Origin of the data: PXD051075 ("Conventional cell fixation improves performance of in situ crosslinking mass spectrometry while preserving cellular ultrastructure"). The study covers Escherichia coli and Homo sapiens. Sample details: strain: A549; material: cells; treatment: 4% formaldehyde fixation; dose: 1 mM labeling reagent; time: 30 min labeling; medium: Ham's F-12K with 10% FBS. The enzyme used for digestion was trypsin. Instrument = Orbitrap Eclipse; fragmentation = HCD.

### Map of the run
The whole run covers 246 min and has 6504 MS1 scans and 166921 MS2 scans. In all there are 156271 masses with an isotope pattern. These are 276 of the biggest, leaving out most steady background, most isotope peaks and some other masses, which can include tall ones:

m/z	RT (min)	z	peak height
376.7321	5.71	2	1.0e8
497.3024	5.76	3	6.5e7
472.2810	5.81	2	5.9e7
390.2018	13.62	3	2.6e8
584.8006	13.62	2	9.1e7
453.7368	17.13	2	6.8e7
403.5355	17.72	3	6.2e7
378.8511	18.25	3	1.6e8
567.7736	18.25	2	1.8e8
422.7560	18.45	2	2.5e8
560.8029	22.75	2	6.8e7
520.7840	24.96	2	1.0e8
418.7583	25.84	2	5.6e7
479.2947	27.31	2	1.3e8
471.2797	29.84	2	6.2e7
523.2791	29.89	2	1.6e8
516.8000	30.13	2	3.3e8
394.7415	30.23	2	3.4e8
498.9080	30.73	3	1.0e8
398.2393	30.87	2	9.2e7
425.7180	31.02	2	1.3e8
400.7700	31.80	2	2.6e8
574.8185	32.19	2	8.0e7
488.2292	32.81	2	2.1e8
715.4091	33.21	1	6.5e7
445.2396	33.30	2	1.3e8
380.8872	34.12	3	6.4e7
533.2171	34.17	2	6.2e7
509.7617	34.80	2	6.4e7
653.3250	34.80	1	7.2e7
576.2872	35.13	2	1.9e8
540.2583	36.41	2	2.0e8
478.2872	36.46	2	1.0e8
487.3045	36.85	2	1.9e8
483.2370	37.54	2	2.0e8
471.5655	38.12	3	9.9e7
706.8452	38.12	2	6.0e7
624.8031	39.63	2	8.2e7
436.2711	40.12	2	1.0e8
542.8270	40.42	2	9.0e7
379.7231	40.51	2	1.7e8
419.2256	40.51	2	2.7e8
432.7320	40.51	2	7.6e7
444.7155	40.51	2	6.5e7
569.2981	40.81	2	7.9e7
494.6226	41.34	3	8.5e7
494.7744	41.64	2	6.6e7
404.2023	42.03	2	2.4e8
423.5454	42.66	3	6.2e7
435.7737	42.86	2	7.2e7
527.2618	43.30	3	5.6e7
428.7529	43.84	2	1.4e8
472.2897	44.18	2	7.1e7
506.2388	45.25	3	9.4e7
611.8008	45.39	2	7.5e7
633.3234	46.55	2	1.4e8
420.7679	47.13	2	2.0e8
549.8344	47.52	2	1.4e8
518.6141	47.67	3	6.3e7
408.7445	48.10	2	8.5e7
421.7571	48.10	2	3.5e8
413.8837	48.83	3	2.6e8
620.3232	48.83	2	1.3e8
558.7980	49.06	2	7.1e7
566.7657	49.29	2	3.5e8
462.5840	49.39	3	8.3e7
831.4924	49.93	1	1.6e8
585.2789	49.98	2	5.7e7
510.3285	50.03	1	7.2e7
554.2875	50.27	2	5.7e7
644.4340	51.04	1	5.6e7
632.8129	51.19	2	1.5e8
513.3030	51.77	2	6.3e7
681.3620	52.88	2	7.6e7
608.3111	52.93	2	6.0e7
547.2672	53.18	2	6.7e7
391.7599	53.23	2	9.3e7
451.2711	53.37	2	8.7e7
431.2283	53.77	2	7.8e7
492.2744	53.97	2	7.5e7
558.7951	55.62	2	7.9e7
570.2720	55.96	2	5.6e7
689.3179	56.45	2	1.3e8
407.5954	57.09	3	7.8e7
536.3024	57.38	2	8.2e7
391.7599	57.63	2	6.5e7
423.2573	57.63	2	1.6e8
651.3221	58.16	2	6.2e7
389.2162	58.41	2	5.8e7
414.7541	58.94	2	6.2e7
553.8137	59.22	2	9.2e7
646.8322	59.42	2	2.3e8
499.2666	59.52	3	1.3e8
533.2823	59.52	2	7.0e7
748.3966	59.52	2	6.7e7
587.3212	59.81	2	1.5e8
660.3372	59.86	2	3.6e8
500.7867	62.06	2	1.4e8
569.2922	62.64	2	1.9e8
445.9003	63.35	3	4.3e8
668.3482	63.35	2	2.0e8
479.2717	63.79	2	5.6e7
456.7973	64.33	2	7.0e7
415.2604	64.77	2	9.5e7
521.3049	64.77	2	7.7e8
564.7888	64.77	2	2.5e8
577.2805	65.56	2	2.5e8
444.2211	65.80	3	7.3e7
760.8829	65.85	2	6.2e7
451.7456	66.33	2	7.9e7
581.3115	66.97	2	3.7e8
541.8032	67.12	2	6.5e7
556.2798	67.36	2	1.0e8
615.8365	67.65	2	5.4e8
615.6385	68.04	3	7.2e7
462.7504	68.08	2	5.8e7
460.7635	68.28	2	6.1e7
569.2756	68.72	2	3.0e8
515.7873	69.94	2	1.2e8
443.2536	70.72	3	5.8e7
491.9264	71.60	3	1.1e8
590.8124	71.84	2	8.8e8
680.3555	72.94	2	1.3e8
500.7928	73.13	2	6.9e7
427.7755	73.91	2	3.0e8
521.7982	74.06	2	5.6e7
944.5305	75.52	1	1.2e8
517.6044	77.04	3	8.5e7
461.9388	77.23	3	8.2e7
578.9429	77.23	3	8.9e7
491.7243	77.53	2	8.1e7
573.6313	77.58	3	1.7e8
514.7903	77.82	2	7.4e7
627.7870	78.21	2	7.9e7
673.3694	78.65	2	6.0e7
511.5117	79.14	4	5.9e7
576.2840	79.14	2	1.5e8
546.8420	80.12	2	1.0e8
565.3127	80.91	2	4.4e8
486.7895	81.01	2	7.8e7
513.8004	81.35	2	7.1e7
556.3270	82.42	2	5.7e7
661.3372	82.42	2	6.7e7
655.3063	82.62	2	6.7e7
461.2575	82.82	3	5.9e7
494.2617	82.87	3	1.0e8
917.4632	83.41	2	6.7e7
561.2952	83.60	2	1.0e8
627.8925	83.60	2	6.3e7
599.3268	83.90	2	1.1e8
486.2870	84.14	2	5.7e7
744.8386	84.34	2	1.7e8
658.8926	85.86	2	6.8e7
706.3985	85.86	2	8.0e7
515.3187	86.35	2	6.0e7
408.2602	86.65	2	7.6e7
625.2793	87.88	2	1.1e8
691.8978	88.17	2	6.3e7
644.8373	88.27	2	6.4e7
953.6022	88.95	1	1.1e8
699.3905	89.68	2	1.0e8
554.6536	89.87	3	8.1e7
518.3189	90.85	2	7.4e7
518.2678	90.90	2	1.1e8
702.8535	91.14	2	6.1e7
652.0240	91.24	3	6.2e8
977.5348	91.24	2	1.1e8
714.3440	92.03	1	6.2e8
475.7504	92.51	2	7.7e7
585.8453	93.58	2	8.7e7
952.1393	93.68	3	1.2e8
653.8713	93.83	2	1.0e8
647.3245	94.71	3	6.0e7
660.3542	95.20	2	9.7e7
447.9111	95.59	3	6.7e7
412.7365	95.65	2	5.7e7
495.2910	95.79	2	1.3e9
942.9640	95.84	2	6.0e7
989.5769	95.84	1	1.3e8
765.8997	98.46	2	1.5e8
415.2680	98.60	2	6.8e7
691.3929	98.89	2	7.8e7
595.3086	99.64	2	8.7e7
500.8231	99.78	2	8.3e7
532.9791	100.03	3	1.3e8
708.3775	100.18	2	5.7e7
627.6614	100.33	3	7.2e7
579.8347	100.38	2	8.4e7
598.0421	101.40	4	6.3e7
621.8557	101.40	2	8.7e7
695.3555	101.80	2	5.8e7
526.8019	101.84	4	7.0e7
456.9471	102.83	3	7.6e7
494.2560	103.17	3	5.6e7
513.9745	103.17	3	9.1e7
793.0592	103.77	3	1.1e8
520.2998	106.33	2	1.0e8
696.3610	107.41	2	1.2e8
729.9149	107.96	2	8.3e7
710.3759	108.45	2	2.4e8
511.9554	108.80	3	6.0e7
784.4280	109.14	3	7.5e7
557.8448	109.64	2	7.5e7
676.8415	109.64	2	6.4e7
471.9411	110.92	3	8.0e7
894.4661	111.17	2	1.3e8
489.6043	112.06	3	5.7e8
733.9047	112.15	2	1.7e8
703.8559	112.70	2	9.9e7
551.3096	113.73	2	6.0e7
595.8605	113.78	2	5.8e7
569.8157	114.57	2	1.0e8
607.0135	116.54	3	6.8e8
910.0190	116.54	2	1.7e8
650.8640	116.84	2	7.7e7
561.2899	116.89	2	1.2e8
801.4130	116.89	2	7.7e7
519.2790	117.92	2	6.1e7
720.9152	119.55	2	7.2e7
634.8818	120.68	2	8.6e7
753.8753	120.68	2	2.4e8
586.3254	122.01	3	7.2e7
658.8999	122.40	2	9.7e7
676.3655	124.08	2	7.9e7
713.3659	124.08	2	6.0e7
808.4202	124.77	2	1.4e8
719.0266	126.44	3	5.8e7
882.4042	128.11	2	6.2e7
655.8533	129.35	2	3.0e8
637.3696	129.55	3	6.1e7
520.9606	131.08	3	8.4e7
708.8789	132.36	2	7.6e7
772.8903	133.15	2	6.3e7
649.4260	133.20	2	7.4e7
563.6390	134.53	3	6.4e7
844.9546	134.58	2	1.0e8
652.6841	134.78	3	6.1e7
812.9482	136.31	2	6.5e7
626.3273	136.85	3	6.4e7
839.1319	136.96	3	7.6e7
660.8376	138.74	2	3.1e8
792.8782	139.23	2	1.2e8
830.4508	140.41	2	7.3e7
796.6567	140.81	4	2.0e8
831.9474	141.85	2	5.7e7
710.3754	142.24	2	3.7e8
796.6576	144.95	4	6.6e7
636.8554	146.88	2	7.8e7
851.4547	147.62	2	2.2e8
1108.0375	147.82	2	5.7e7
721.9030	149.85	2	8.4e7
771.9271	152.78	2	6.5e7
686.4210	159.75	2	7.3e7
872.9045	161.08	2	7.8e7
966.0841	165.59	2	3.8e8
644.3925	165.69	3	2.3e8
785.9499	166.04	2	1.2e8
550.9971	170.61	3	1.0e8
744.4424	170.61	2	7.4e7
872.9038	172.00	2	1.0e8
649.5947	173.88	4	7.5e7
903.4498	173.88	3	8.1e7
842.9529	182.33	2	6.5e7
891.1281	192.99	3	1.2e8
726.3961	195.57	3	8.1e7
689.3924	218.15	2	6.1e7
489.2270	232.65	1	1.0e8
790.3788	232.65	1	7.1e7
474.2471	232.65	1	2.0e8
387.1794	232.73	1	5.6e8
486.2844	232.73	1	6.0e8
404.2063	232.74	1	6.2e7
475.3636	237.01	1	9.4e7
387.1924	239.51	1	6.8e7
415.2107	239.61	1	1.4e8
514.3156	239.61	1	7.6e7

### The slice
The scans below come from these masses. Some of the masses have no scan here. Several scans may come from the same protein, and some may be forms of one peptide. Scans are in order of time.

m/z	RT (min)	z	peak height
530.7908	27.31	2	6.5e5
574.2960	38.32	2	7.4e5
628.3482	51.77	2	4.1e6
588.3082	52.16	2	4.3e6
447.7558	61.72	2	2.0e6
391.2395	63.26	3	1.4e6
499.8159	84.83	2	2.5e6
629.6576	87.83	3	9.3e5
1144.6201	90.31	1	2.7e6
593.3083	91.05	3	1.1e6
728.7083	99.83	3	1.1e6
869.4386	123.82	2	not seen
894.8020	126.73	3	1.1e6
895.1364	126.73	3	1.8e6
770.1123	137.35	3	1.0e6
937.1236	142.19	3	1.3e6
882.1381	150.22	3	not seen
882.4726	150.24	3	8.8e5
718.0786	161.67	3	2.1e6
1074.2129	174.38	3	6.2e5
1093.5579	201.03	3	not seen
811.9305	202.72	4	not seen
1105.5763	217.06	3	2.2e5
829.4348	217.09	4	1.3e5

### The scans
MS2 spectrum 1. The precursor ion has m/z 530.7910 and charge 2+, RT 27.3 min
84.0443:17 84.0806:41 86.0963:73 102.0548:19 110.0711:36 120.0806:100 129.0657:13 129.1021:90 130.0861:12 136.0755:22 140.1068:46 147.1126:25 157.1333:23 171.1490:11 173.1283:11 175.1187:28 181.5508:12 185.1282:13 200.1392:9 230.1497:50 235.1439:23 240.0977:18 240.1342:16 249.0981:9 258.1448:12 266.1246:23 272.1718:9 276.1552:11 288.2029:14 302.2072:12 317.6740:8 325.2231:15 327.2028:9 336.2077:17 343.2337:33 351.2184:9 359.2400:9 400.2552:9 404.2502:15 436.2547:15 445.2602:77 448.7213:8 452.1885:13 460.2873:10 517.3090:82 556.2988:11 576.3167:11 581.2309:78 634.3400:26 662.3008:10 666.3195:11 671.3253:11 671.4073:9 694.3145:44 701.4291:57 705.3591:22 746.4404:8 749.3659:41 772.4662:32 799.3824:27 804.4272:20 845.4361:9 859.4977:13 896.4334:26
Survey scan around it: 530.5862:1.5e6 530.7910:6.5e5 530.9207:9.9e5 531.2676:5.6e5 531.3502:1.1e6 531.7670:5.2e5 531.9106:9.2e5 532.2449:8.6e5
Explained peaks: 175.1187 (y1 +R), 288.2029 (y2 +L), 359.2400 (y3 +A), 460.2873 (y4 +T), 517.3090 (y5 +G), 701.4291 (y6 +K(prop)), 351.2184 (y6²⁺), 772.4662 (y7 +A), 859.4977 (y8 +S), 86.0963 (imm(L/I))
Sequence: GGSSAK(prop)GTALR (90%)
Protein: 2'-5'-oligoadenylate synthase 3 (OAS3, Q9Y6K5)

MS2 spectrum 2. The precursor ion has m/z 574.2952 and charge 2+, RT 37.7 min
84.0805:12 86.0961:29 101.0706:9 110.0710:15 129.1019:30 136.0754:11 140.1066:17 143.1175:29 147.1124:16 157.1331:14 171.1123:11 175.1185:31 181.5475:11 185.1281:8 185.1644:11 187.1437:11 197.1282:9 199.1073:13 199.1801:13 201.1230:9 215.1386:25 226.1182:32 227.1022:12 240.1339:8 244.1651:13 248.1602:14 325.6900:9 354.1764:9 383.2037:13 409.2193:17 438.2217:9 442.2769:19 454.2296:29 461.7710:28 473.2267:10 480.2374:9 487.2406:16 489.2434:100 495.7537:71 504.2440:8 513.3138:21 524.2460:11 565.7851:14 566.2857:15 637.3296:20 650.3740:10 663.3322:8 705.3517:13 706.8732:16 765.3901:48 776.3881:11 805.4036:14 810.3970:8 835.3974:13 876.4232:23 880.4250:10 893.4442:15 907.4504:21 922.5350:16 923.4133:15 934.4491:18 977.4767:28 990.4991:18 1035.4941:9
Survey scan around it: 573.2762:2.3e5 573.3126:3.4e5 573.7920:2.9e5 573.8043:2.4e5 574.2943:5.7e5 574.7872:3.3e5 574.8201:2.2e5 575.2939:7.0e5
Explained peaks: 175.1185 (y1 +R), 442.2769 (y4 +GPI), 513.3138 (y5 +A), 650.3740 (y6 +H), 325.6900 (y6²⁺), 383.2037 (y7²⁺ +D), 880.4250 (y8 +D), 977.4767 (y9 +P), 489.2434 (y9²⁺), 171.1123 (b2 +GL), 487.2406 (b10²⁺), 480.2374 (y9-H2O²⁺), 143.1175 (a2), 565.7851 (precursor-NH3²⁺), 226.1182 (int(AGP)), 86.0961 (imm(L/I)), 110.0710 (imm(H)), 566.2857 (precursor-NH3²⁺ 13C)
Sequence: GLPDDHAGPIR (99%)
Protein: Alanyl-tRNA editing protein Aarsd1 (AARSD1, Q9BTE6)

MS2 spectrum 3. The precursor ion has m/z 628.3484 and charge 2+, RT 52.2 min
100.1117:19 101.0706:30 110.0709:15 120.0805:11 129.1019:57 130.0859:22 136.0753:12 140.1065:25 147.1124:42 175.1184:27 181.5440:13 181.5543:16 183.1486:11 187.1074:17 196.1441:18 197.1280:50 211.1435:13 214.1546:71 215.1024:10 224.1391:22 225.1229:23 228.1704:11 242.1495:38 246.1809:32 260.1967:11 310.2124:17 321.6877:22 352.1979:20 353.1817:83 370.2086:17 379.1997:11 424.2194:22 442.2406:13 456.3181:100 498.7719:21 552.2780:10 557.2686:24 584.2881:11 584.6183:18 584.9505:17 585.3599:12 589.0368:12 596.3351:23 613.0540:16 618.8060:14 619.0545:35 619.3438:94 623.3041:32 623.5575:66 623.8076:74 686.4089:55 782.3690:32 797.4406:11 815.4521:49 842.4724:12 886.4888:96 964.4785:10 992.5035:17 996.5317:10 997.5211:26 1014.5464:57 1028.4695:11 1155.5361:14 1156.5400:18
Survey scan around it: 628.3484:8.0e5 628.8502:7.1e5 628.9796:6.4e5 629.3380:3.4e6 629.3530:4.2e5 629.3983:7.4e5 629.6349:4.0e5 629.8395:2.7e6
Explained peaks: 147.1124 (y1 +K), 246.1809 (y2 +V), 456.3181 (y4 +PI), 585.3599 (y5 +E), 686.4089 (y6 +T), 815.4521 (y7 +E), 886.4888 (y8 +A), 1014.5464 (y9 +Q), 242.1495 (b2 +QL), 370.2086 (b3 +Q), 129.1019 (y1-H2O), 130.0859 (y1-NH3), 228.1704 (y2-H2O), 797.4406 (y7-H2O), 996.5317 (y9-H2O), 997.5211 (y9-NH3), 498.7719 (y9-H2O²⁺), 224.1391 (b2-H2O), 225.1229 (b2-NH3), 352.1979 (b3-H2O), 353.1817 (b3-NH3), 424.2194 (b4-NH3), 552.2780 (b5-H2O), 782.3690 (b7-H2O), 992.5035 (b9-H2O), 101.0706 (a1), 214.1546 (a2), 619.3438 (precursor-H2O²⁺), 183.1486 (int(PI-CO)), 211.1435 (int(PI)), 310.2124 (int(PIV))
Sequence: QLQAETEPIVK (99%)
Protein: Eukaryotic translation initiation factor 3 subunit E (EIF3E, P60228)

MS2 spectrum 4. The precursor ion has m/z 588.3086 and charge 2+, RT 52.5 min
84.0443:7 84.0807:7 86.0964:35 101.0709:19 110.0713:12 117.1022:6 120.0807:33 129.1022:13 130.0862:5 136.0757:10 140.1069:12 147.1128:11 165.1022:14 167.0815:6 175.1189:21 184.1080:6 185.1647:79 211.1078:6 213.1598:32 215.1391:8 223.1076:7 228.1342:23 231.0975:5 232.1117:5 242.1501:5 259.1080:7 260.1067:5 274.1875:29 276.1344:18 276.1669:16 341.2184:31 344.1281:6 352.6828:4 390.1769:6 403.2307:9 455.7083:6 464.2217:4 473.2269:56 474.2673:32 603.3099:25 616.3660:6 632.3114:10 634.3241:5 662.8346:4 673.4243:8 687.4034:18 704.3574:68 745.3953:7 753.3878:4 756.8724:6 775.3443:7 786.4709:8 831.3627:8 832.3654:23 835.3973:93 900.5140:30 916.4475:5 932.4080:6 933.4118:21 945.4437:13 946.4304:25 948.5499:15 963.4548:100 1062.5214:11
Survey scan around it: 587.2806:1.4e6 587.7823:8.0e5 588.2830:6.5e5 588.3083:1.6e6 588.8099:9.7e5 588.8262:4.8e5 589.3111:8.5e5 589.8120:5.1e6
Explained peaks: 175.1189 (y1 +R), 274.1875 (y2 +V), 403.2307 (y3 +E), 474.2673 (y4 +A), 603.3099 (y5 +E), 704.3574 (y6 +T), 352.6828 (y6²⁺), 835.3973 (y7 +M), 963.4548 (y8 +Q), 1062.5214 (y9 +V), 213.1598 (b2 +IV), 341.2184 (b3 +Q), 945.4437 (y8-H2O), 946.4304 (y8-NH3), 473.2269 (y8-H2O²⁺), 185.1647 (a2), 228.1342 (int(VQ)), 231.0975 (int(TE)), 232.1117 (int(QM-CO)), 260.1067 (int(QM)), 84.0443 (imm(E-H2O)), 86.0964 (imm(L/I)), 101.0709 (imm(Q))
Sequence: IVQMTEAEVR (99%)
Protein: Serine/threonine-protein phosphatase PP1-beta catalytic subunit (PPP1CB, P62140)

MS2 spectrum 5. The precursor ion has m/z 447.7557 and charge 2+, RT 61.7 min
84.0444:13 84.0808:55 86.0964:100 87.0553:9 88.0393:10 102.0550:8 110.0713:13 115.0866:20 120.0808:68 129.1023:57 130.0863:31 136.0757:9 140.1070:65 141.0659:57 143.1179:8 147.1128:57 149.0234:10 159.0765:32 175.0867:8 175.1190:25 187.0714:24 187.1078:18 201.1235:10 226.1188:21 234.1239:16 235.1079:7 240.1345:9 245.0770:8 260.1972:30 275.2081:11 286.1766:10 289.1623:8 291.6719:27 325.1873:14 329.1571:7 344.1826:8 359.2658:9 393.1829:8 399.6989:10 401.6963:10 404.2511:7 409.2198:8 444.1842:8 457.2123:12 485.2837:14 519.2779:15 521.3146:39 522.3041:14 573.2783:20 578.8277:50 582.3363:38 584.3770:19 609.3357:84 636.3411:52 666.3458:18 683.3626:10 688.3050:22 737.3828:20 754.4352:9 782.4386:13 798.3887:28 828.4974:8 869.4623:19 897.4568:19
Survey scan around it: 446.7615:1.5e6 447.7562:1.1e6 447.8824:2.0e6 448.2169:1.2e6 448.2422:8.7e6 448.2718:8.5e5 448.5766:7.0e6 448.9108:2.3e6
Explained peaks: 175.1190 (y1 +R), 409.2198 (y3 +SF), 522.3041 (y4 +L), 609.3357 (y5 +S), 286.1766 (b2 +TK(prop)), 86.0964 (imm(L/I)), 120.0808 (imm(F))
Sequence: TK(prop)SLSFR (60%)
Protein: Eukaryotic translation initiation factor 3 subunit E (EIF3E, P60228), if the peptide is right

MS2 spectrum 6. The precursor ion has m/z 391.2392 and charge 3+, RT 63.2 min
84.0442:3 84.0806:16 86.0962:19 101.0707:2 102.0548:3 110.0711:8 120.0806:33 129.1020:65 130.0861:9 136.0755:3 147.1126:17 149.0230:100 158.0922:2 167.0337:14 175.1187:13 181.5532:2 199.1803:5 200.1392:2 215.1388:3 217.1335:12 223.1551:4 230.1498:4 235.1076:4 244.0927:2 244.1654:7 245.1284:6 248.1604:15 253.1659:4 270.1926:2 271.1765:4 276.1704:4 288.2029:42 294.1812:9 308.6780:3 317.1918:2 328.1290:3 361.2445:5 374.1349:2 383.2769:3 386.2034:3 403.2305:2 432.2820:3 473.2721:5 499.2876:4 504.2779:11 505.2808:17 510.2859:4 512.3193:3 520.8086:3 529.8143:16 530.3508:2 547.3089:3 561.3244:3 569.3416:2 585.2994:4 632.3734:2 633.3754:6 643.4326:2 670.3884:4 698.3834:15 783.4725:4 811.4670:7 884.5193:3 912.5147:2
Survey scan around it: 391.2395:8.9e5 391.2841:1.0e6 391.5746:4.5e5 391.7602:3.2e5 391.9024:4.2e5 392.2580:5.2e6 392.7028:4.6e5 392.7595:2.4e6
Explained peaks: 147.1126 (y1 +K), 248.1604 (y2 +T), 361.2445 (y3 +L), 547.3089 (y5 +GE), 473.2721 (y8²⁺ +RLE), 529.8143 (y9²⁺ +L), 383.2769 (b3 +LLR), 811.4670 (b7), 129.1020 (y1-H2O), 130.0861 (y1-NH3), 230.1498 (y2-H2O), 520.8086 (y9-H2O²⁺), 199.1803 (a2), 783.4725 (a7), 84.0442 (imm(E-H2O)), 84.0806 (imm(K-NH3)), 86.0962 (imm(L/I)), 102.0548 (imm(E))
Sequence: LLRLEGELTK (99%)
Protein: Spliceosome associated factor 3, U4/U6 recycling protein (SART3, Q15020)
Probably mixed in: KQELLEALTK (3+), giving 386.2034 (b3), 432.2820 (y4), 499.2876 (b4), 561.3244 (y5)

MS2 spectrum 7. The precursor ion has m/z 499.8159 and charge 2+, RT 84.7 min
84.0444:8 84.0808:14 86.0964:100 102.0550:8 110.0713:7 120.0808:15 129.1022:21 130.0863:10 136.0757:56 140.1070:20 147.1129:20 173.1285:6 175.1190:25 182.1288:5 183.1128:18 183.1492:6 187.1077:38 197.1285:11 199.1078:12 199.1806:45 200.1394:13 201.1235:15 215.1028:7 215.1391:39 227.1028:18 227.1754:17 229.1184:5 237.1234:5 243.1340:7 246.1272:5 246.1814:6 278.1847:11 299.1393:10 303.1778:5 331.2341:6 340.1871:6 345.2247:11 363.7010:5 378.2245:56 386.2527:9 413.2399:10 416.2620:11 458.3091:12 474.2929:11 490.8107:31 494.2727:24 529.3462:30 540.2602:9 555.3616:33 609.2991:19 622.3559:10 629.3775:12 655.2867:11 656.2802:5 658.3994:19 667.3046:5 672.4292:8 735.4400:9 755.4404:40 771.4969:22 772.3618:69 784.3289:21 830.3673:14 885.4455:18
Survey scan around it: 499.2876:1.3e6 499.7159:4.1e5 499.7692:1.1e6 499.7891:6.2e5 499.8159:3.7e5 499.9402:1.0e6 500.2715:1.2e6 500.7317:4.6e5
Explained peaks: 147.1129 (y1 +K), 246.1814 (y2 +V), 474.2929 (y4 +DL), 771.4969 (y6 +LK(prop)), 386.2527 (y6²⁺), 129.1022 (y1-H2O), 130.0863 (y1-NH3), 622.3559 (b5-H2O), 735.4400 (b6-H2O), 200.1394 (a2), 490.8107 (precursor-H2O²⁺), 413.2399 (int(LK(prop)D)), 84.0444 (imm(Q-NH3)), 84.0808 (imm(K-NH3)), 86.0964 (imm(L/I))
Sequence: QVLK(prop)DLVK (65%)
Protein: Eukaryotic translation initiation factor 3 subunit E (EIF3E, P60228), if the peptide is right

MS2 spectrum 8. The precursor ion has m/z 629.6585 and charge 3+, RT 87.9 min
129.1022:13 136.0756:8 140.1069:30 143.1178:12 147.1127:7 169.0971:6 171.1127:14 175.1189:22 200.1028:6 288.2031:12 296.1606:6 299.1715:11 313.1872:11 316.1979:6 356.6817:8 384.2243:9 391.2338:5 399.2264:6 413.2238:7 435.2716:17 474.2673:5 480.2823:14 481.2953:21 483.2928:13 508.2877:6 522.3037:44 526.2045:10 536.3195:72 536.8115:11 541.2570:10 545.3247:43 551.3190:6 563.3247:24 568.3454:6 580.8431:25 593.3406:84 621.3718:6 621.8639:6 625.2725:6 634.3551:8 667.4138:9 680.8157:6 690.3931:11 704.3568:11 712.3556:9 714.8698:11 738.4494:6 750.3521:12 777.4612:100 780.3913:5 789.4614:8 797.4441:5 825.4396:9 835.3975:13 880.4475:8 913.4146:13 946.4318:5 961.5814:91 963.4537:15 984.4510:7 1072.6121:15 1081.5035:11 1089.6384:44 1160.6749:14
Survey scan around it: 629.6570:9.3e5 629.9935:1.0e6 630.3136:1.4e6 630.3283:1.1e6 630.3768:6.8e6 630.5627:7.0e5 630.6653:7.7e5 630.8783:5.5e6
Explained peaks: 175.1189 (y1 +R), 474.2673 (y4 +AEV), 704.3568 (y6 +TE), 835.3975 (y7 +M), 963.4537 (y8 +Q), 712.3556 (b6), 356.6817 (b6²⁺), 825.4396 (b7 +I), 413.2238 (b7²⁺), 946.4318 (y8-NH3), 797.4441 (a7)
Sequence: GC(cam)RPGK(prop)IVQMTEAEVR (35%)
Protein: Serine/threonine-protein phosphatase PP1-beta catalytic subunit (PPP1CB, P62140), if the peptide is right

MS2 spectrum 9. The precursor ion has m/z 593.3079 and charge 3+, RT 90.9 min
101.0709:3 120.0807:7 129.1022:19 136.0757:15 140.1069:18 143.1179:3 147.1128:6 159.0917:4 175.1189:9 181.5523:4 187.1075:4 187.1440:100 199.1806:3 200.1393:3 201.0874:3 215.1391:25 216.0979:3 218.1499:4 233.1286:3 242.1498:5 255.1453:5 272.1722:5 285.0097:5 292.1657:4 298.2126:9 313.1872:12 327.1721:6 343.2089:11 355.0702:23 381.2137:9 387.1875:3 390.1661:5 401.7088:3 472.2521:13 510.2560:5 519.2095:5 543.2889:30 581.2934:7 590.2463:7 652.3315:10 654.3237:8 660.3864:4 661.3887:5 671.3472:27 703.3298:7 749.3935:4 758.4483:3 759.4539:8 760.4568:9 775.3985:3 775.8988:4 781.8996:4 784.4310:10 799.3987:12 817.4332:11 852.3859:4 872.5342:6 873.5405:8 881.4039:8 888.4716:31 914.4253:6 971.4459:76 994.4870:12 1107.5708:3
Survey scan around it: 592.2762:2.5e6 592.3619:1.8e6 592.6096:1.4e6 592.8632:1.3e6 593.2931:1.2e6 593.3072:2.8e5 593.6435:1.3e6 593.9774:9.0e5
Explained peaks: 175.1189 (y1 +R), 272.1722 (y2 +P), 343.2089 (y3 +A), 472.2521 (y4 +E), 543.2889 (y5 +A), 671.3472 (y6 +Q), 784.4310 (y7 +L), 292.1657 (b2 +YK), 881.4039 (b7), 994.4870 (b8 +L), 1107.5708 (b9 +L), 255.1453 (y2-NH3), 654.3237 (y6-NH3), 327.1721 (y6-H2O²⁺), 298.2126 (int(ALL)), 313.1872 (int(LQA)), 390.1661 (int(PYE)), 519.2095 (int(PYEE)), 590.2463 (int(PYEEA)), 703.3298 (int(PYEEAL)), 101.0709 (imm(Q)), 136.0757 (imm(Y))
Sequence: YKPYEEALLQAEAPR (99%)
Protein: Spliceosome associated factor 3, U4/U6 recycling protein (SART3, Q15020)

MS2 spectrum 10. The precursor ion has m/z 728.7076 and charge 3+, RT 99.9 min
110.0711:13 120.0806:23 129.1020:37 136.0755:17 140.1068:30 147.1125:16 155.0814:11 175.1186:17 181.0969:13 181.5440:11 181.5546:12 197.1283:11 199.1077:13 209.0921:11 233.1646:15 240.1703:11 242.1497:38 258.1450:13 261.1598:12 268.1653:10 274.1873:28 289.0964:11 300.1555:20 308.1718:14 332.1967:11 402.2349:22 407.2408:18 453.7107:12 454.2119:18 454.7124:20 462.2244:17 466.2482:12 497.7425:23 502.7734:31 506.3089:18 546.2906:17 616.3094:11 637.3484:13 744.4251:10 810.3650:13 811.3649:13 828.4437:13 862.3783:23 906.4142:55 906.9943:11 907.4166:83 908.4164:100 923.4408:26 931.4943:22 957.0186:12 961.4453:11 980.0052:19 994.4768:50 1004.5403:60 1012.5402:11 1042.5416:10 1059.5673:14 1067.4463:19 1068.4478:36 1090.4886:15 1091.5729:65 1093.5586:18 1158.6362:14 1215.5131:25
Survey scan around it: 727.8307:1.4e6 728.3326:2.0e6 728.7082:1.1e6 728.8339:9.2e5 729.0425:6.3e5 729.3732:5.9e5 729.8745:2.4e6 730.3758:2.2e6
Explained peaks: 147.1125 (y1 +K), 744.4251 (y6), 1004.5403 (y8 +PY), 502.7734 (y8²⁺), 1091.5729 (y9 +S), 546.2906 (y9²⁺), 308.1718 (b3 +LGH), 407.2408 (b4 +V), 506.3089 (b5 +V), 637.3484 (b6 +M), 923.4408 (b9 +GNN(deam)), 462.2244 (b9²⁺), 994.4768 (b10 +A), 497.7425 (b10²⁺), 129.1020 (y1-H2O), 258.1450 (y2-H2O), 906.4142 (b9-NH3), 453.7107 (b9-NH3²⁺), 616.3094 (int(PYQQV)), 110.0711 (imm(H)), 136.0755 (imm(Y))
Sequence: LGHVVMGNN(deam)AVSPYQQVIEK (60%) or LGHVVMGN(deam)NAVSPYQQVIEK (35%)
Protein: Eukaryotic translation initiation factor 3 subunit E (EIF3E, P60228)

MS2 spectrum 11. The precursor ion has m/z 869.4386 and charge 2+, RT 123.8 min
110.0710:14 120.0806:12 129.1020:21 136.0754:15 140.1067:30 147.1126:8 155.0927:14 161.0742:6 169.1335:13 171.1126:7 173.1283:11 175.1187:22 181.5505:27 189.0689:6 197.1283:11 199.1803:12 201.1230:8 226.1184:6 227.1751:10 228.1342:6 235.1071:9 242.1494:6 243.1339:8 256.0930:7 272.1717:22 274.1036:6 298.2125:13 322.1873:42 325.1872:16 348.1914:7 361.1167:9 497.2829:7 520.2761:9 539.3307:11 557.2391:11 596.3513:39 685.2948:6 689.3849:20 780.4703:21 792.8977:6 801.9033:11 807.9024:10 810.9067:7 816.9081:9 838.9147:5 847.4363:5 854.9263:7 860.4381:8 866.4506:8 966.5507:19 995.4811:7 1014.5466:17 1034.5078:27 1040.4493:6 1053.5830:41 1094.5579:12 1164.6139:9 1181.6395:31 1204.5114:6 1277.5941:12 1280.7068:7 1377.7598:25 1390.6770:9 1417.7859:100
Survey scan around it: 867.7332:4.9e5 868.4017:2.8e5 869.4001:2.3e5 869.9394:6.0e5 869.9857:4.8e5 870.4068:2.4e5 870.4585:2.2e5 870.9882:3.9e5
Explained peaks: 175.1187 (y1 +R), 272.1717 (y2 +P), 539.3307 (y5 +PGL), 596.3513 (y6 +G), 780.4703 (y7 +K(prop)), 966.5507 (y8 +W), 1053.5830 (y9 +S), 1181.6395 (y10 +Q), 1280.7068 (y11 +V), 1377.7598 (y12 +P), 689.3849 (y12²⁺), 189.0689 (b2 +GM), 361.1167 (b4 +GD), 557.2391 (b6 +PV), 685.2948 (b7 +Q), 1164.6139 (y10-NH3), 161.0742 (a2), 860.4381 (precursor-H2O²⁺), 325.1872 (int(PVQ))
Sequence: GMGDPVQSWK(prop)GPGLPR (90%)
Protein: 2'-5'-oligoadenylate synthase 3 (OAS3, Q9Y6K5)

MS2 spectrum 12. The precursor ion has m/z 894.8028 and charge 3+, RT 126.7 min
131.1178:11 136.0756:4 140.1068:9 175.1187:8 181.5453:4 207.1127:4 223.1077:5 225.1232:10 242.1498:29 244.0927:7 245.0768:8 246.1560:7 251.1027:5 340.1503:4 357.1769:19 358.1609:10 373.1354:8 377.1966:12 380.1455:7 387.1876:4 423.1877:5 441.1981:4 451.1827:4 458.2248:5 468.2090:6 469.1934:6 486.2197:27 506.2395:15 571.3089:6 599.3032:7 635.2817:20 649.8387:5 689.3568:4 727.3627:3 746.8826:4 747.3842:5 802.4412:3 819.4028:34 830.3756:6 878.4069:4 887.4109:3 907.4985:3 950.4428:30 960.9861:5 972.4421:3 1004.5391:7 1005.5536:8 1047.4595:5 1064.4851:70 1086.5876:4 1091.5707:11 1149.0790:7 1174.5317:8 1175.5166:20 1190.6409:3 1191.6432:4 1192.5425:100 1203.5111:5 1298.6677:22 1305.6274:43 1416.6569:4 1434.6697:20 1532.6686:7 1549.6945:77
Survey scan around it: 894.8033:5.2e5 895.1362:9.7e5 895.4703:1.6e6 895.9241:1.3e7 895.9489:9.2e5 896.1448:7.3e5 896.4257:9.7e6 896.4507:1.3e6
Explained peaks: none made
Sequence: no peptide assigned

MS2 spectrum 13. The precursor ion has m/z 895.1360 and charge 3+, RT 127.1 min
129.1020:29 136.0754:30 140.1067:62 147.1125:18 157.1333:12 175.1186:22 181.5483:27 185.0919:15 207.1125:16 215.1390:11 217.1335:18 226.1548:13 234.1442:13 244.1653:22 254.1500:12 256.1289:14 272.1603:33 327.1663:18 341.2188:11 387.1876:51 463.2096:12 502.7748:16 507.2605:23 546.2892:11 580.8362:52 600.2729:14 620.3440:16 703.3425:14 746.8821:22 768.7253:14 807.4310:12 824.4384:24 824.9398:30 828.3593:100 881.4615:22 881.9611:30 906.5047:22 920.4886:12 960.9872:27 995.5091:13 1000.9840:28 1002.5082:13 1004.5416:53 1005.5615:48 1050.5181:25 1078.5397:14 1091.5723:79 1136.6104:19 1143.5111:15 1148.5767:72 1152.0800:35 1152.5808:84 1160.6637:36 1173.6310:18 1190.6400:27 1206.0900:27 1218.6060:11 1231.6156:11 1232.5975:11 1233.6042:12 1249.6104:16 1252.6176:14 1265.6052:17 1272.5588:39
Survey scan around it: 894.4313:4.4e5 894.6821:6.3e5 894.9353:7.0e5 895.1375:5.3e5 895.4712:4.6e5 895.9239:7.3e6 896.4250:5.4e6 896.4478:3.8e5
Explained peaks: 147.1125 (y1 +K), 1004.5416 (y8), 502.7748 (y8²⁺), 1091.5723 (y9 +S), 546.2892 (y9²⁺), 1190.6400 (y10 +V), 807.4310 (b7), 906.5047 (b8 +V), 1136.6104 (b10 +VM), 746.8821 (b14²⁺), 129.1020 (y1-H2O), 960.9872 (b18-H2O²⁺), 341.2188 (int(QVI)), 387.1876 (int(DSK(prop))), 136.0754 (imm(Y))
Sequence: IDSK(prop)LGHVVMGNNAVSPYQQVIEK isolated at M+1 (40%)
Protein: Eukaryotic translation initiation factor 3 subunit E (EIF3E, P60228), if the peptide is right

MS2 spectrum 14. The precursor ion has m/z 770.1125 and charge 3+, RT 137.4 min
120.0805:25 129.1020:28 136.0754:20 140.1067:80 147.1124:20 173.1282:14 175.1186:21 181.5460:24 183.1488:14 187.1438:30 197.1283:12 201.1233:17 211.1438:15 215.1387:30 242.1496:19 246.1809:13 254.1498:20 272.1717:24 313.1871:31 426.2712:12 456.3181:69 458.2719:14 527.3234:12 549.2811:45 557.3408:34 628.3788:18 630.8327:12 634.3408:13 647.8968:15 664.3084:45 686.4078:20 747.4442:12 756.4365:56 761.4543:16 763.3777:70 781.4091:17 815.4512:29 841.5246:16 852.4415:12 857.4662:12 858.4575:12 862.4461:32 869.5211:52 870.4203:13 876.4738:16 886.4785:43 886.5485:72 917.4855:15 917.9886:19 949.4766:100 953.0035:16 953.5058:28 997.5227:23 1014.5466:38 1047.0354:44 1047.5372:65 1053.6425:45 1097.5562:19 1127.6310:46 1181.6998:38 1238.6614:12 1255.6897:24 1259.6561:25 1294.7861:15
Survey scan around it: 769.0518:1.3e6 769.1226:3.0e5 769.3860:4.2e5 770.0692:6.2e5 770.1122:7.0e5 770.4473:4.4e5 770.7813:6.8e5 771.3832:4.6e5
Compared with scan 3, the neutral mass is about 1052.63 Da heavier. Recurring here: scan 3's y1, y2, y4, y6, y7 and y9. Shifted by that mass: that scan's b2 to 1294.7861 (b11 here).
Explained peaks: 147.1124 (y1 +K), 246.1809 (y2 +V), 456.3181 (y4 +PI), 686.4078 (y6 +TE), 815.4512 (y7 +E), 1014.5466 (y9 +QA), 1127.6310 (y10 +L), 1255.6897 (y11 +Q), 458.2719 (b4), 557.3408 (b5 +V), 628.3788 (b6 +A), 756.4365 (b7 +Q), 869.5211 (b8 +L), 1053.6425 (b9 +K(prop)), 527.3234 (b9²⁺), 1181.6998 (b10 +Q), 1294.7861 (b11 +L), 647.8968 (b11²⁺), 747.4442 (b13²⁺ +QA), 129.1020 (y1-H2O), 997.5227 (y9-NH3), 1238.6614 (y11-NH3), 841.5246 (a8), 313.1871 (int(AQL)), 426.2712 (int(QLK(prop)))
Sequence: RTTVVAQLK(prop)QLQAETEPIVK (90%)
Protein: Eukaryotic translation initiation factor 3 subunit E (EIF3E, P60228)

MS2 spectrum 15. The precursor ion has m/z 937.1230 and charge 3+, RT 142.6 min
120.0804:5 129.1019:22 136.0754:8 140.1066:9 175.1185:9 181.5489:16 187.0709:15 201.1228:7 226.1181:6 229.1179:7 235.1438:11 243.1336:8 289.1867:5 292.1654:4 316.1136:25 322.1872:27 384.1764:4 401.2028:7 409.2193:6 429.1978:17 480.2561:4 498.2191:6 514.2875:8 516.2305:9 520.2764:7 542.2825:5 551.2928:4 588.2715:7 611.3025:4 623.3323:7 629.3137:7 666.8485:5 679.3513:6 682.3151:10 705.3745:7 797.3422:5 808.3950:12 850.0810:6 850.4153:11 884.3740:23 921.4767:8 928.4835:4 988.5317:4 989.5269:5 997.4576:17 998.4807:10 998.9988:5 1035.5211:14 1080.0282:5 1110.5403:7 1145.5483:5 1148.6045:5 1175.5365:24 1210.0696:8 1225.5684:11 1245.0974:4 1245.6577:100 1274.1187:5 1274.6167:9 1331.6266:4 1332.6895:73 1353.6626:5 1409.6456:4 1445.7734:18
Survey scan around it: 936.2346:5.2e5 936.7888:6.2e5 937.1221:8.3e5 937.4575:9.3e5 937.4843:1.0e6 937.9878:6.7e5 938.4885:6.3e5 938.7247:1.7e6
Explained peaks: none made
Sequence: no peptide assigned
Part of the spectrum fits: GEELLSPLNLEQAAYAR (2+), giving 175.1185 (y1), 187.0709 (b2), 316.1136 (b3), 409.2193 (y3), 429.1978 (b4), 480.2561 (y4), 542.2825 (b5), 551.2928 (y5), 629.3137 (b6), 679.3513 (y6), 808.3950 (y7), 921.4767 (y8), 1035.5211 (y9), 1148.6045 (y10), 1245.6577 (y11), 1332.6895 (y12), 1445.7734 (y13)

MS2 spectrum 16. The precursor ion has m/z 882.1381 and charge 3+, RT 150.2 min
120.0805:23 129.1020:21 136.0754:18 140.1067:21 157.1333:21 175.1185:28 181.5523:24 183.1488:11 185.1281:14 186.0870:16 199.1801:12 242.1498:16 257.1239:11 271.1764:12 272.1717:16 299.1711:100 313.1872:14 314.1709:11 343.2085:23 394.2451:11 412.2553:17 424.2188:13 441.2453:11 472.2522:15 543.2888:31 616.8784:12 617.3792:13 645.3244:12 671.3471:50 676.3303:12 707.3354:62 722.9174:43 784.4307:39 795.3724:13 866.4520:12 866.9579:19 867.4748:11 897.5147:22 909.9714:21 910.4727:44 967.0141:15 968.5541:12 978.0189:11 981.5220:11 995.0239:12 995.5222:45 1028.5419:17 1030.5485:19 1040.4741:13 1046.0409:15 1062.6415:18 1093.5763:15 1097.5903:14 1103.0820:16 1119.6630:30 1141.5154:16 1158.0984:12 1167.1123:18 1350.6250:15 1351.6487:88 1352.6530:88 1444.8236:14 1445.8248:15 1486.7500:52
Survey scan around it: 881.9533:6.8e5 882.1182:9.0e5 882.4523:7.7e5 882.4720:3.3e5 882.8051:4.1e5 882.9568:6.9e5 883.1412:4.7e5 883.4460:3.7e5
Compared with scan 9, this peptide measures about 866.49 Da heavier. The peaks in common include that scan's y1, y2, y3, y4, y5, y6 and y7.
Explained peaks: 175.1185 (y1 +R), 272.1717 (y2 +P), 343.2085 (y3 +A), 472.2522 (y4 +E), 543.2888 (y5 +A), 671.3471 (y6 +Q), 784.4307 (y7 +L), 897.5147 (y8 +L), 968.5541 (y9 +A), 1097.5903 (y10 +E), 1486.7500 (y13 +PYE), 981.5220 (y16²⁺ +K(prop)YK), 1046.0409 (y17²⁺ +E), 185.1281 (b2 +AL), 313.1872 (b3 +Q), 441.2453 (b4 +Q), 1030.5485 (b8), 1093.5763 (y18-H2O²⁺), 1158.0984 (y19-NH3²⁺), 424.2188 (b4-NH3), 157.1333 (a2), 314.1709 (int(EAL)), 136.0754 (imm(Y))
Sequence: ALQQLEK(prop)YKPYEEALLQAEAPR (75%) or ALQQLEKYK(prop)PYEEALLQAEAPR (15%)
Protein: Spliceosome associated factor 3, U4/U6 recycling protein (SART3, Q15020)

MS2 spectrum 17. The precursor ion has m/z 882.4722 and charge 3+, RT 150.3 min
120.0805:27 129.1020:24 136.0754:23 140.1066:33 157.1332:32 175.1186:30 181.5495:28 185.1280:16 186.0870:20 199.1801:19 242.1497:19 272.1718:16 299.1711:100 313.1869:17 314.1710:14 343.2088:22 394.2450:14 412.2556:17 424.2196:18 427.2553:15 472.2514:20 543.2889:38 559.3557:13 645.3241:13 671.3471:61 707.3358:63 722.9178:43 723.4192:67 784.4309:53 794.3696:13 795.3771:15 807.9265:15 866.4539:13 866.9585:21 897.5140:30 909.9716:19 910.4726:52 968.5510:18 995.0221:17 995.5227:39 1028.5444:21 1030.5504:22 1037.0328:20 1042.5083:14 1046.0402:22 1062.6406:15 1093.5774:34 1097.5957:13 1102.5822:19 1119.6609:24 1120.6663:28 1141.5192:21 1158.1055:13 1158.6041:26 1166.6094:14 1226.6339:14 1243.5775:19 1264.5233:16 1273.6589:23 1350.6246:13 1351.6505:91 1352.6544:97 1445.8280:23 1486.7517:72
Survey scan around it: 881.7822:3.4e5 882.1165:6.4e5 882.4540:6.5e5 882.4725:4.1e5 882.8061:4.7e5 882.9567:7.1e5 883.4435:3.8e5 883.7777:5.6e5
Explained peaks: 175.1186 (y1 +R), 272.1718 (y2 +P), 343.2088 (y3 +A), 472.2514 (y4 +E), 543.2889 (y5 +A), 671.3471 (y6 +Q), 784.4309 (y7 +L), 897.5140 (y8 +L), 968.5510 (y9 +A), 1097.5957 (y10 +E), 1226.6339 (y11 +E), 1486.7517 (y13 +PY), 807.9265 (y14²⁺ +K), 1046.0402 (y17²⁺ +EK(prop)Y), 1102.5822 (y18²⁺ +L), 1166.6094 (y19²⁺ +Q), 185.1280 (b2 +AL), 313.1869 (b3 +Q), 1030.5504 (b8), 1037.0328 (y17-H2O²⁺), 1093.5774 (y18-H2O²⁺), 1158.1055 (y19-NH3²⁺), 424.2196 (b4-NH3), 157.1332 (a2), 314.1710 (int(EAL)), 427.2553 (int(LEK(prop))), 136.0754 (imm(Y)), 1158.6041 (y19-NH3²⁺ 13C)
Sequence: ALQQLEK(prop)YKPYEEALLQAEAPR isolated at M+1 (85%)
Protein: Spliceosome associated factor 3, U4/U6 recycling protein (SART3, Q15020)

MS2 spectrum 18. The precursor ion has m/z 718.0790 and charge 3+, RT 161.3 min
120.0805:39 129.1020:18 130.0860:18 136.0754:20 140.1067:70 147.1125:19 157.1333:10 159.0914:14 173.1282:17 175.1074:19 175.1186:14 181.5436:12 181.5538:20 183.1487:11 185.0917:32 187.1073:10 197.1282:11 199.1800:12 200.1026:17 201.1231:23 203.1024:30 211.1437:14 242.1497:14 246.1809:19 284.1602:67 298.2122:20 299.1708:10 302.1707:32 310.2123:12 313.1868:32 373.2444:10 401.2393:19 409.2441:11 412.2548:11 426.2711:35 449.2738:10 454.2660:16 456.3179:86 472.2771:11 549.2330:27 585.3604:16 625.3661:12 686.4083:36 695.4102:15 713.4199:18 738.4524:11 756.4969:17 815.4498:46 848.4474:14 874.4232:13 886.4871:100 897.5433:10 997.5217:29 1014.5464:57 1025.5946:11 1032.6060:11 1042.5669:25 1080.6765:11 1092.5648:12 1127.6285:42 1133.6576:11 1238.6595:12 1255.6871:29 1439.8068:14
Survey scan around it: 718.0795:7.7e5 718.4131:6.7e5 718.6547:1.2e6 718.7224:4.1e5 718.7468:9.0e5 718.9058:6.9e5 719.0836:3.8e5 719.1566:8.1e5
Compared with scan 14, the neutral mass is about 156.10 Da lighter. The peaks in common include that scan's y1, y2, y4, y6, y7, y9, y10 and y11. Shifted by that mass: that scan's b4 to 302.1707 (b3 here), b5 to 401.2393 (b4 here), b6 to 472.2771 (b5 here), b8 to 713.4199 (b7 here), b9 to 897.5433 (b8 here).
Explained peaks: 147.1125 (y1 +K), 246.1809 (y2 +V), 456.3179 (y4 +PI), 585.3604 (y5 +E), 686.4083 (y6 +T), 815.4498 (y7 +E), 886.4871 (y8 +A), 1014.5464 (y9 +Q), 1127.6285 (y10 +L), 1255.6871 (y11 +Q), 1439.8068 (y12 +K(prop)), 203.1024 (b2 +TT), 302.1707 (b3 +V), 401.2393 (b4 +V), 472.2771 (b5 +A), 713.4199 (b7 +QL), 897.5433 (b8 +K(prop)), 449.2738 (b8²⁺), 1025.5946 (b9 +Q), 129.1020 (y1-H2O), 130.0860 (y1-NH3), 997.5217 (y9-NH3), 1238.6595 (y11-NH3), 185.0917 (b2-H2O), 284.1602 (b3-H2O), 454.2660 (b5-H2O), 695.4102 (b7-H2O), 625.3661 (b11-NH3²⁺), 175.1074 (a2), 373.2444 (a4), 173.1282 (int(TV-CO)), 183.1487 (int(PI-CO)), 200.1026 (int(AQ)), 201.1231 (int(TV)), 211.1437 (int(PI)), 242.1497 (int(QL)), 298.2122 (int(LK(prop))), 299.1708 (int(VAQ)), 310.2123 (int(PIV)), 313.1868 (int(K(prop)Q)), 412.2548 (int(VAQL)), 426.2711 (int(QLK(prop)))
Sequence: TTVVAQLK(prop)QLQAETEPIVK (90%)
Protein: Eukaryotic translation initiation factor 3 subunit E (EIF3E, P60228)

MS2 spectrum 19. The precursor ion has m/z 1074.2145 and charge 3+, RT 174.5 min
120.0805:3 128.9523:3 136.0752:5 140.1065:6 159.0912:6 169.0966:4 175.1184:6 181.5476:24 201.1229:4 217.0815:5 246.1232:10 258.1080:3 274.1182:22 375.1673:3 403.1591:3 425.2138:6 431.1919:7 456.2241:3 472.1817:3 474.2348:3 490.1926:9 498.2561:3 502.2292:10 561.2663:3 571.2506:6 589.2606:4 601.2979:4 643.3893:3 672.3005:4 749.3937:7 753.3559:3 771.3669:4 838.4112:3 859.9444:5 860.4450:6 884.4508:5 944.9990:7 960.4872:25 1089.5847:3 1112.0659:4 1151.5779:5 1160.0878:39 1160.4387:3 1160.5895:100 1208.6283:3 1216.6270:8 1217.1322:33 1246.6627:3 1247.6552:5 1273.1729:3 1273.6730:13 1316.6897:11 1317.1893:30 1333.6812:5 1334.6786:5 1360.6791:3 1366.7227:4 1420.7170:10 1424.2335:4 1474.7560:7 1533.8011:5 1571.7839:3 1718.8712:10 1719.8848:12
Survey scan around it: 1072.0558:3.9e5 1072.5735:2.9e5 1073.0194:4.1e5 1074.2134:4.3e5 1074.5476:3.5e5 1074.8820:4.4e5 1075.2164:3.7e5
Explained peaks: 175.1184 (y1 +R), 425.2138 (y3 +YS), 749.3937 (y6 +PQV), 960.4872 (y8 +PN), 1246.6627 (y11 +GTK), 1333.6812 (y12 +S), 1420.7170 (y13 +S), 1533.8011 (y14 +L), 1718.8712 (y16 +GQ), 859.9444 (y16²⁺), 944.9990 (y18²⁺ +AV), 1160.0878 (y22²⁺), 1216.6270 (y23²⁺ +L), 1273.1729 (y24²⁺ +L), 1316.6897 (y25²⁺ +S), 274.1182 (b2 +SW), 375.1673 (b3 +T), 490.1926 (b4 +D), 589.2606 (b5 +V), 1151.5779 (y22-NH3²⁺), 472.1817 (b4-H2O), 571.2506 (b5-H2O), 771.3669 (b7-H2O), 884.4508 (b8-H2O), 246.1232 (a2), 561.2663 (a5), 169.0966 (int(PA)), 201.1229 (int(SL)), 217.0815 (int(TD)), 403.1591 (int(WTD)), 431.1919 (int(PAFD)), 502.2292 (int(WTDV)), 601.2979 (int(PAFDAV)), 120.0805 (imm(F)), 136.0752 (imm(Y)), 159.0912 (imm(W)), 860.4450 (y16²⁺ 13C), 1160.5895 (y22²⁺ 13C), 1247.6552 (y11 13C), 1317.1893 (y25²⁺ 13C), 1334.6786 (y12 13C), 1719.8848 (y16 13C)
Sequence: SWTDVSLLPAFDAVGQLSSGTKPNPQVYSR (99%)
Protein: 2'-5'-oligoadenylate synthase 3 (OAS3, Q9Y6K5)

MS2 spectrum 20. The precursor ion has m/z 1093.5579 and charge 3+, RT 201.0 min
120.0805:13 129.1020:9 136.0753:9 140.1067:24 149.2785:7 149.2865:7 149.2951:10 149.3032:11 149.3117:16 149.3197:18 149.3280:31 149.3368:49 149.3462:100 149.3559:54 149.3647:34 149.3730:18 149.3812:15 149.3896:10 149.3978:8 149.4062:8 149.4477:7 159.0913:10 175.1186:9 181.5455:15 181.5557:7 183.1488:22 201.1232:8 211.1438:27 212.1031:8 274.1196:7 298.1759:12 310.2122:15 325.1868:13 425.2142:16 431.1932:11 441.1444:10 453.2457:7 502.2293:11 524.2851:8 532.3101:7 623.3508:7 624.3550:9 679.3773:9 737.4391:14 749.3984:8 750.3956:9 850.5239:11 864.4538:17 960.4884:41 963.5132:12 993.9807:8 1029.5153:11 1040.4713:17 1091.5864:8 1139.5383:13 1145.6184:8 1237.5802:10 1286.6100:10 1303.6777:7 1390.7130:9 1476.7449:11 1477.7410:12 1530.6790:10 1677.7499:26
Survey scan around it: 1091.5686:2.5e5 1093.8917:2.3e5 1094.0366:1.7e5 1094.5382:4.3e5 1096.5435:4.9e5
Explained peaks: 175.1186 (y1 +R), 425.2142 (y3 +YS), 524.2851 (y4 +V), 749.3984 (y6 +PQ), 960.4884 (y8 +PN), 1476.7449 (y13), 274.1196 (b2 +SW), 120.0805 (imm(F)), 136.0753 (imm(Y)), 159.0913 (imm(W)), 750.3956 (y6 13C), 1477.7410 (y13 13C)
Sequence: SWTDVSLLPAFDAVGQLSSGTK(prop)PNPQVYSR isolated at M+2 (40%)
Protein: 2'-5'-oligoadenylate synthase 3 (OAS3, Q9Y6K5), if the peptide is right

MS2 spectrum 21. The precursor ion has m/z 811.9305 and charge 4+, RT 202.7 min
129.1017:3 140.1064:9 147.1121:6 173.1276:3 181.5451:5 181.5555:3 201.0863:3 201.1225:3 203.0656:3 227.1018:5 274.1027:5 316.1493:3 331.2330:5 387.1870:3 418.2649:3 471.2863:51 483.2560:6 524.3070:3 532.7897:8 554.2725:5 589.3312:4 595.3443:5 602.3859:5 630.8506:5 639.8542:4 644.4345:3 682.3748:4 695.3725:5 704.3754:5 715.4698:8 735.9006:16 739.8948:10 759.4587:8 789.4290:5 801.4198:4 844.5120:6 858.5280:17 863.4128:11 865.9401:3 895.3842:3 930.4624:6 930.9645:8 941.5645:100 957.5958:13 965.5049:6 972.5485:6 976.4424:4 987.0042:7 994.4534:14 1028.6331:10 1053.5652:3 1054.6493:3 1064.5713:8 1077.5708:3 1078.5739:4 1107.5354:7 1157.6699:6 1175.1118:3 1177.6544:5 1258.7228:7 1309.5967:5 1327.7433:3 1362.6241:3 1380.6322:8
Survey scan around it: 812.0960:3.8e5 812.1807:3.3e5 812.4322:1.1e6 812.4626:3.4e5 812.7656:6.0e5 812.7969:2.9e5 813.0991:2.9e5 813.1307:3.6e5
Explained peaks: 147.1121 (y1 +K), 331.2330 (y3 +LA), 735.9006 (y13²⁺), 801.4198 (y14²⁺ +M), 865.9401 (y15²⁺ +E), 930.4624 (y16²⁺ +E), 987.0042 (y17²⁺ +L), 201.1225 (b2 +LS), 129.1017 (y1-H2O), 173.1276 (a2), 930.9645 (y16²⁺ 13C)
Sequence: LSTVASTDILATVLEEMPPFPERESSILAK (90%)
Protein: AP-2 complex subunit alpha-2 (AP2A2, O94973)

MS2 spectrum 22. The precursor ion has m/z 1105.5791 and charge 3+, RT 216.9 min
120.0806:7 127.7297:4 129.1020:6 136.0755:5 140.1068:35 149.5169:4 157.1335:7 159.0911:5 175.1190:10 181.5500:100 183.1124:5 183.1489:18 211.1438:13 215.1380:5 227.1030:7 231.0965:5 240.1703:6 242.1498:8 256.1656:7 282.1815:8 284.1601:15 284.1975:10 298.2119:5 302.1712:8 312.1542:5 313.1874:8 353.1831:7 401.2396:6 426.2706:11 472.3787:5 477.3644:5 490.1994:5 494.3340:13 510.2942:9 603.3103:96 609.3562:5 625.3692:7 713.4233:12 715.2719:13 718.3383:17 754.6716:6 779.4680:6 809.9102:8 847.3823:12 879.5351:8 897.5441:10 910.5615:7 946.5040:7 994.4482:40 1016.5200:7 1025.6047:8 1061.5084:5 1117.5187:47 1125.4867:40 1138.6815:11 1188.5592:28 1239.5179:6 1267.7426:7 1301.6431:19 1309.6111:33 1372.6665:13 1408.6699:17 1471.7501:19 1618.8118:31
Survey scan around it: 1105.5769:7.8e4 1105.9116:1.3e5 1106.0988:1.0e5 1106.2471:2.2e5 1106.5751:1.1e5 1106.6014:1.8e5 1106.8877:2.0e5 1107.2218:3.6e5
Relative to scan 18, this peptide measures about 1162.50 Da heavier. The peaks in common include scan 18's b3, b4, b7, b8 and b9. Moved by the same mass: that scan's y1 to 1309.6111 (y10 here), y2 to 1408.6699 (y11 here), y4 to 1618.8118 (y13 here).
Explained peaks: 175.1190 (y1 +R), 603.3103 (y5), 718.3383 (y6 +D), 847.3823 (y7 +E), 994.4482 (y8 +F), 1125.4867 (y9 +M), 1309.6111 (y10 +K(prop)), 1408.6699 (y11 +V), 1618.8118 (y13 +PI), 809.9102 (y13²⁺), 1301.6431 (y21²⁺), 302.1712 (b3 +TTV), 401.2396 (b4 +V), 713.4233 (b7 +AQL), 897.5441 (b8 +K(prop)), 1025.6047 (b9 +Q), 1138.6815 (b10 +L), 284.1601 (b3-H2O), 879.5351 (b8-H2O), 625.3692 (b11-NH3²⁺), 183.1489 (int(PI-CO)), 211.1438 (int(PI)), 227.1030 (int(EP)), 231.0965 (int(ET)), 242.1498 (int(QL)), 284.1975 (int(VK(prop))), 298.2119 (int(LK(prop))), 313.1874 (int(K(prop)Q)), 426.2706 (int(QLK(prop))), 494.3340 (int(PIVK(prop))), 120.0806 (imm(F))
Sequence: TTVVAQLK(prop)QLQAETEPIVK(prop)MFEDPETTR (90%)
Protein: Eukaryotic translation initiation factor 3 subunit E (EIF3E, P60228)

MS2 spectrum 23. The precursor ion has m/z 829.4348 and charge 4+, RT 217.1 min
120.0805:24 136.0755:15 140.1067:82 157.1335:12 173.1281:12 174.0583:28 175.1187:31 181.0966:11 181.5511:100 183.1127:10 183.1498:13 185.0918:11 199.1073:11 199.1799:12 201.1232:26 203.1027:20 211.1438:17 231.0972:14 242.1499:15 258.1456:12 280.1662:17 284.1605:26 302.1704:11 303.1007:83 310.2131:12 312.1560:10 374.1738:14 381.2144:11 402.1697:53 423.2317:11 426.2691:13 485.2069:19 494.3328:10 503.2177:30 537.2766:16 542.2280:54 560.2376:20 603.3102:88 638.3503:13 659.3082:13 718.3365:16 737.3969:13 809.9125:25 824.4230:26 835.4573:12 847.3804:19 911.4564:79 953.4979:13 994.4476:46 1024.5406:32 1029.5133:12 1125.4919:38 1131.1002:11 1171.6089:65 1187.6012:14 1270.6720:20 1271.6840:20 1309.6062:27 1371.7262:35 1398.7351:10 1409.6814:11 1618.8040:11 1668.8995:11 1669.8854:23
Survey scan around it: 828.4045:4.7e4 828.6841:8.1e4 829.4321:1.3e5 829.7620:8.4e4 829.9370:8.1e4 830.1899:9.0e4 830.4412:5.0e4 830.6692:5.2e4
Explained peaks: 175.1187 (y1 +R), 603.3102 (y5), 718.3365 (y6 +D), 847.3804 (y7 +E), 994.4476 (y8 +F), 1125.4919 (y9 +M), 1309.6062 (y10 +K(prop)), 1618.8040 (y13 +PIV), 809.9125 (y13²⁺), 203.1027 (b2 +TT), 302.1704 (b3 +V), 185.0918 (b2-H2O), 284.1605 (b3-H2O), 310.2131 (int(PIV)), 426.2691 (int(QLK(prop))), 494.3328 (int(PIVK(prop))), 120.0805 (imm(F))
Sequence: TTVVAQLK(prop)QLQAETEPIVK(prop)MFEDPETTR (30%)
Protein: Eukaryotic translation initiation factor 3 subunit E (EIF3E, P60228), if the peptide is right

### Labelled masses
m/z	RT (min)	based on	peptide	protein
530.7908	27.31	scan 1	GGSSAK(prop)GTALR	OAS3
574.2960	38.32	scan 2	GLPDDHAGPIR	AARSD1
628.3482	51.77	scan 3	QLQAETEPIVK	EIF3E
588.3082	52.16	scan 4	IVQMTEAEVR	PPP1CB
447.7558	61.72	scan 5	TK(prop)SLSFR (uncertain)	EIF3E, if the peptide is right
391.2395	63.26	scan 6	LLRLEGELTK	SART3
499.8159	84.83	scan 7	QVLK(prop)DLVK (uncertain)	EIF3E, if the peptide is right
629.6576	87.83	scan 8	GC(cam)RPGK(prop)IVQMTEAEVR (only a guess)	PPP1CB, if the peptide is right
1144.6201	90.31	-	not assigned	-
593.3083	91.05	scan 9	YKPYEEALLQAEAPR	SART3
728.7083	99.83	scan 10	LGHVVMGNN(deam)AVSPYQQVIEK (site uncertain)	EIF3E
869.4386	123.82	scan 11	GMGDPVQSWK(prop)GPGLPR	OAS3
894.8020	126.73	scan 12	not assigned	-
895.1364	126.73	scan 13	IDSK(prop)LGHVVMGNNAVSPYQQVIEK isolated at M+1 (only a guess)	EIF3E, if the peptide is right
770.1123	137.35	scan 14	RTTVVAQLK(prop)QLQAETEPIVK	EIF3E
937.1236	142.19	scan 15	not assigned	-
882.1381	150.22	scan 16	ALQQLEK(prop)YKPYEEALLQAEAPR (site uncertain)	SART3
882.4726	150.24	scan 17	ALQQLEK(prop)YKPYEEALLQAEAPR isolated at M+1	SART3
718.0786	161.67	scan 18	TTVVAQLK(prop)QLQAETEPIVK	EIF3E
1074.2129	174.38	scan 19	SWTDVSLLPAFDAVGQLSSGTKPNPQVYSR	OAS3
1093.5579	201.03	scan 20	SWTDVSLLPAFDAVGQLSSGTK(prop)PNPQVYSR isolated at M+2 (only a guess)	OAS3, if the peptide is right
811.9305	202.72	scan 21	LSTVASTDILATVLEEMPPFPERESSILAK	AP2A2
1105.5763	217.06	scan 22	TTVVAQLK(prop)QLQAETEPIVK(prop)MFEDPETTR	EIF3E
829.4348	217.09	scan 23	TTVVAQLK(prop)QLQAETEPIVK(prop)MFEDPETTR (only a guess)	EIF3E, if the peptide is right

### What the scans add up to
- Scans 1, 11 and 19: 3 peptides of 2'-5'-oligoadenylate synthase 3 (OAS3, Q9Y6K5). These scans cover residues 332-347, 539-568 and 802-812 of its 1087 residues. Scan 20 may belong here too.
- Scans 3, 10, 14, 18 and 22: 5 peptides of Eukaryotic translation initiation factor 3 subunit E (EIF3E, P60228). These scans cover residues 74-102 and 388-407 of its 445 residues. Scans 5, 7, 13 and 23 may belong here too.
- Scans 6, 9, 16 and 17: 3 peptides of Spliceosome associated factor 3, U4/U6 recycling protein (SART3, Q15020). These scans cover residues 121-130 and 288-309 of its 963 residues.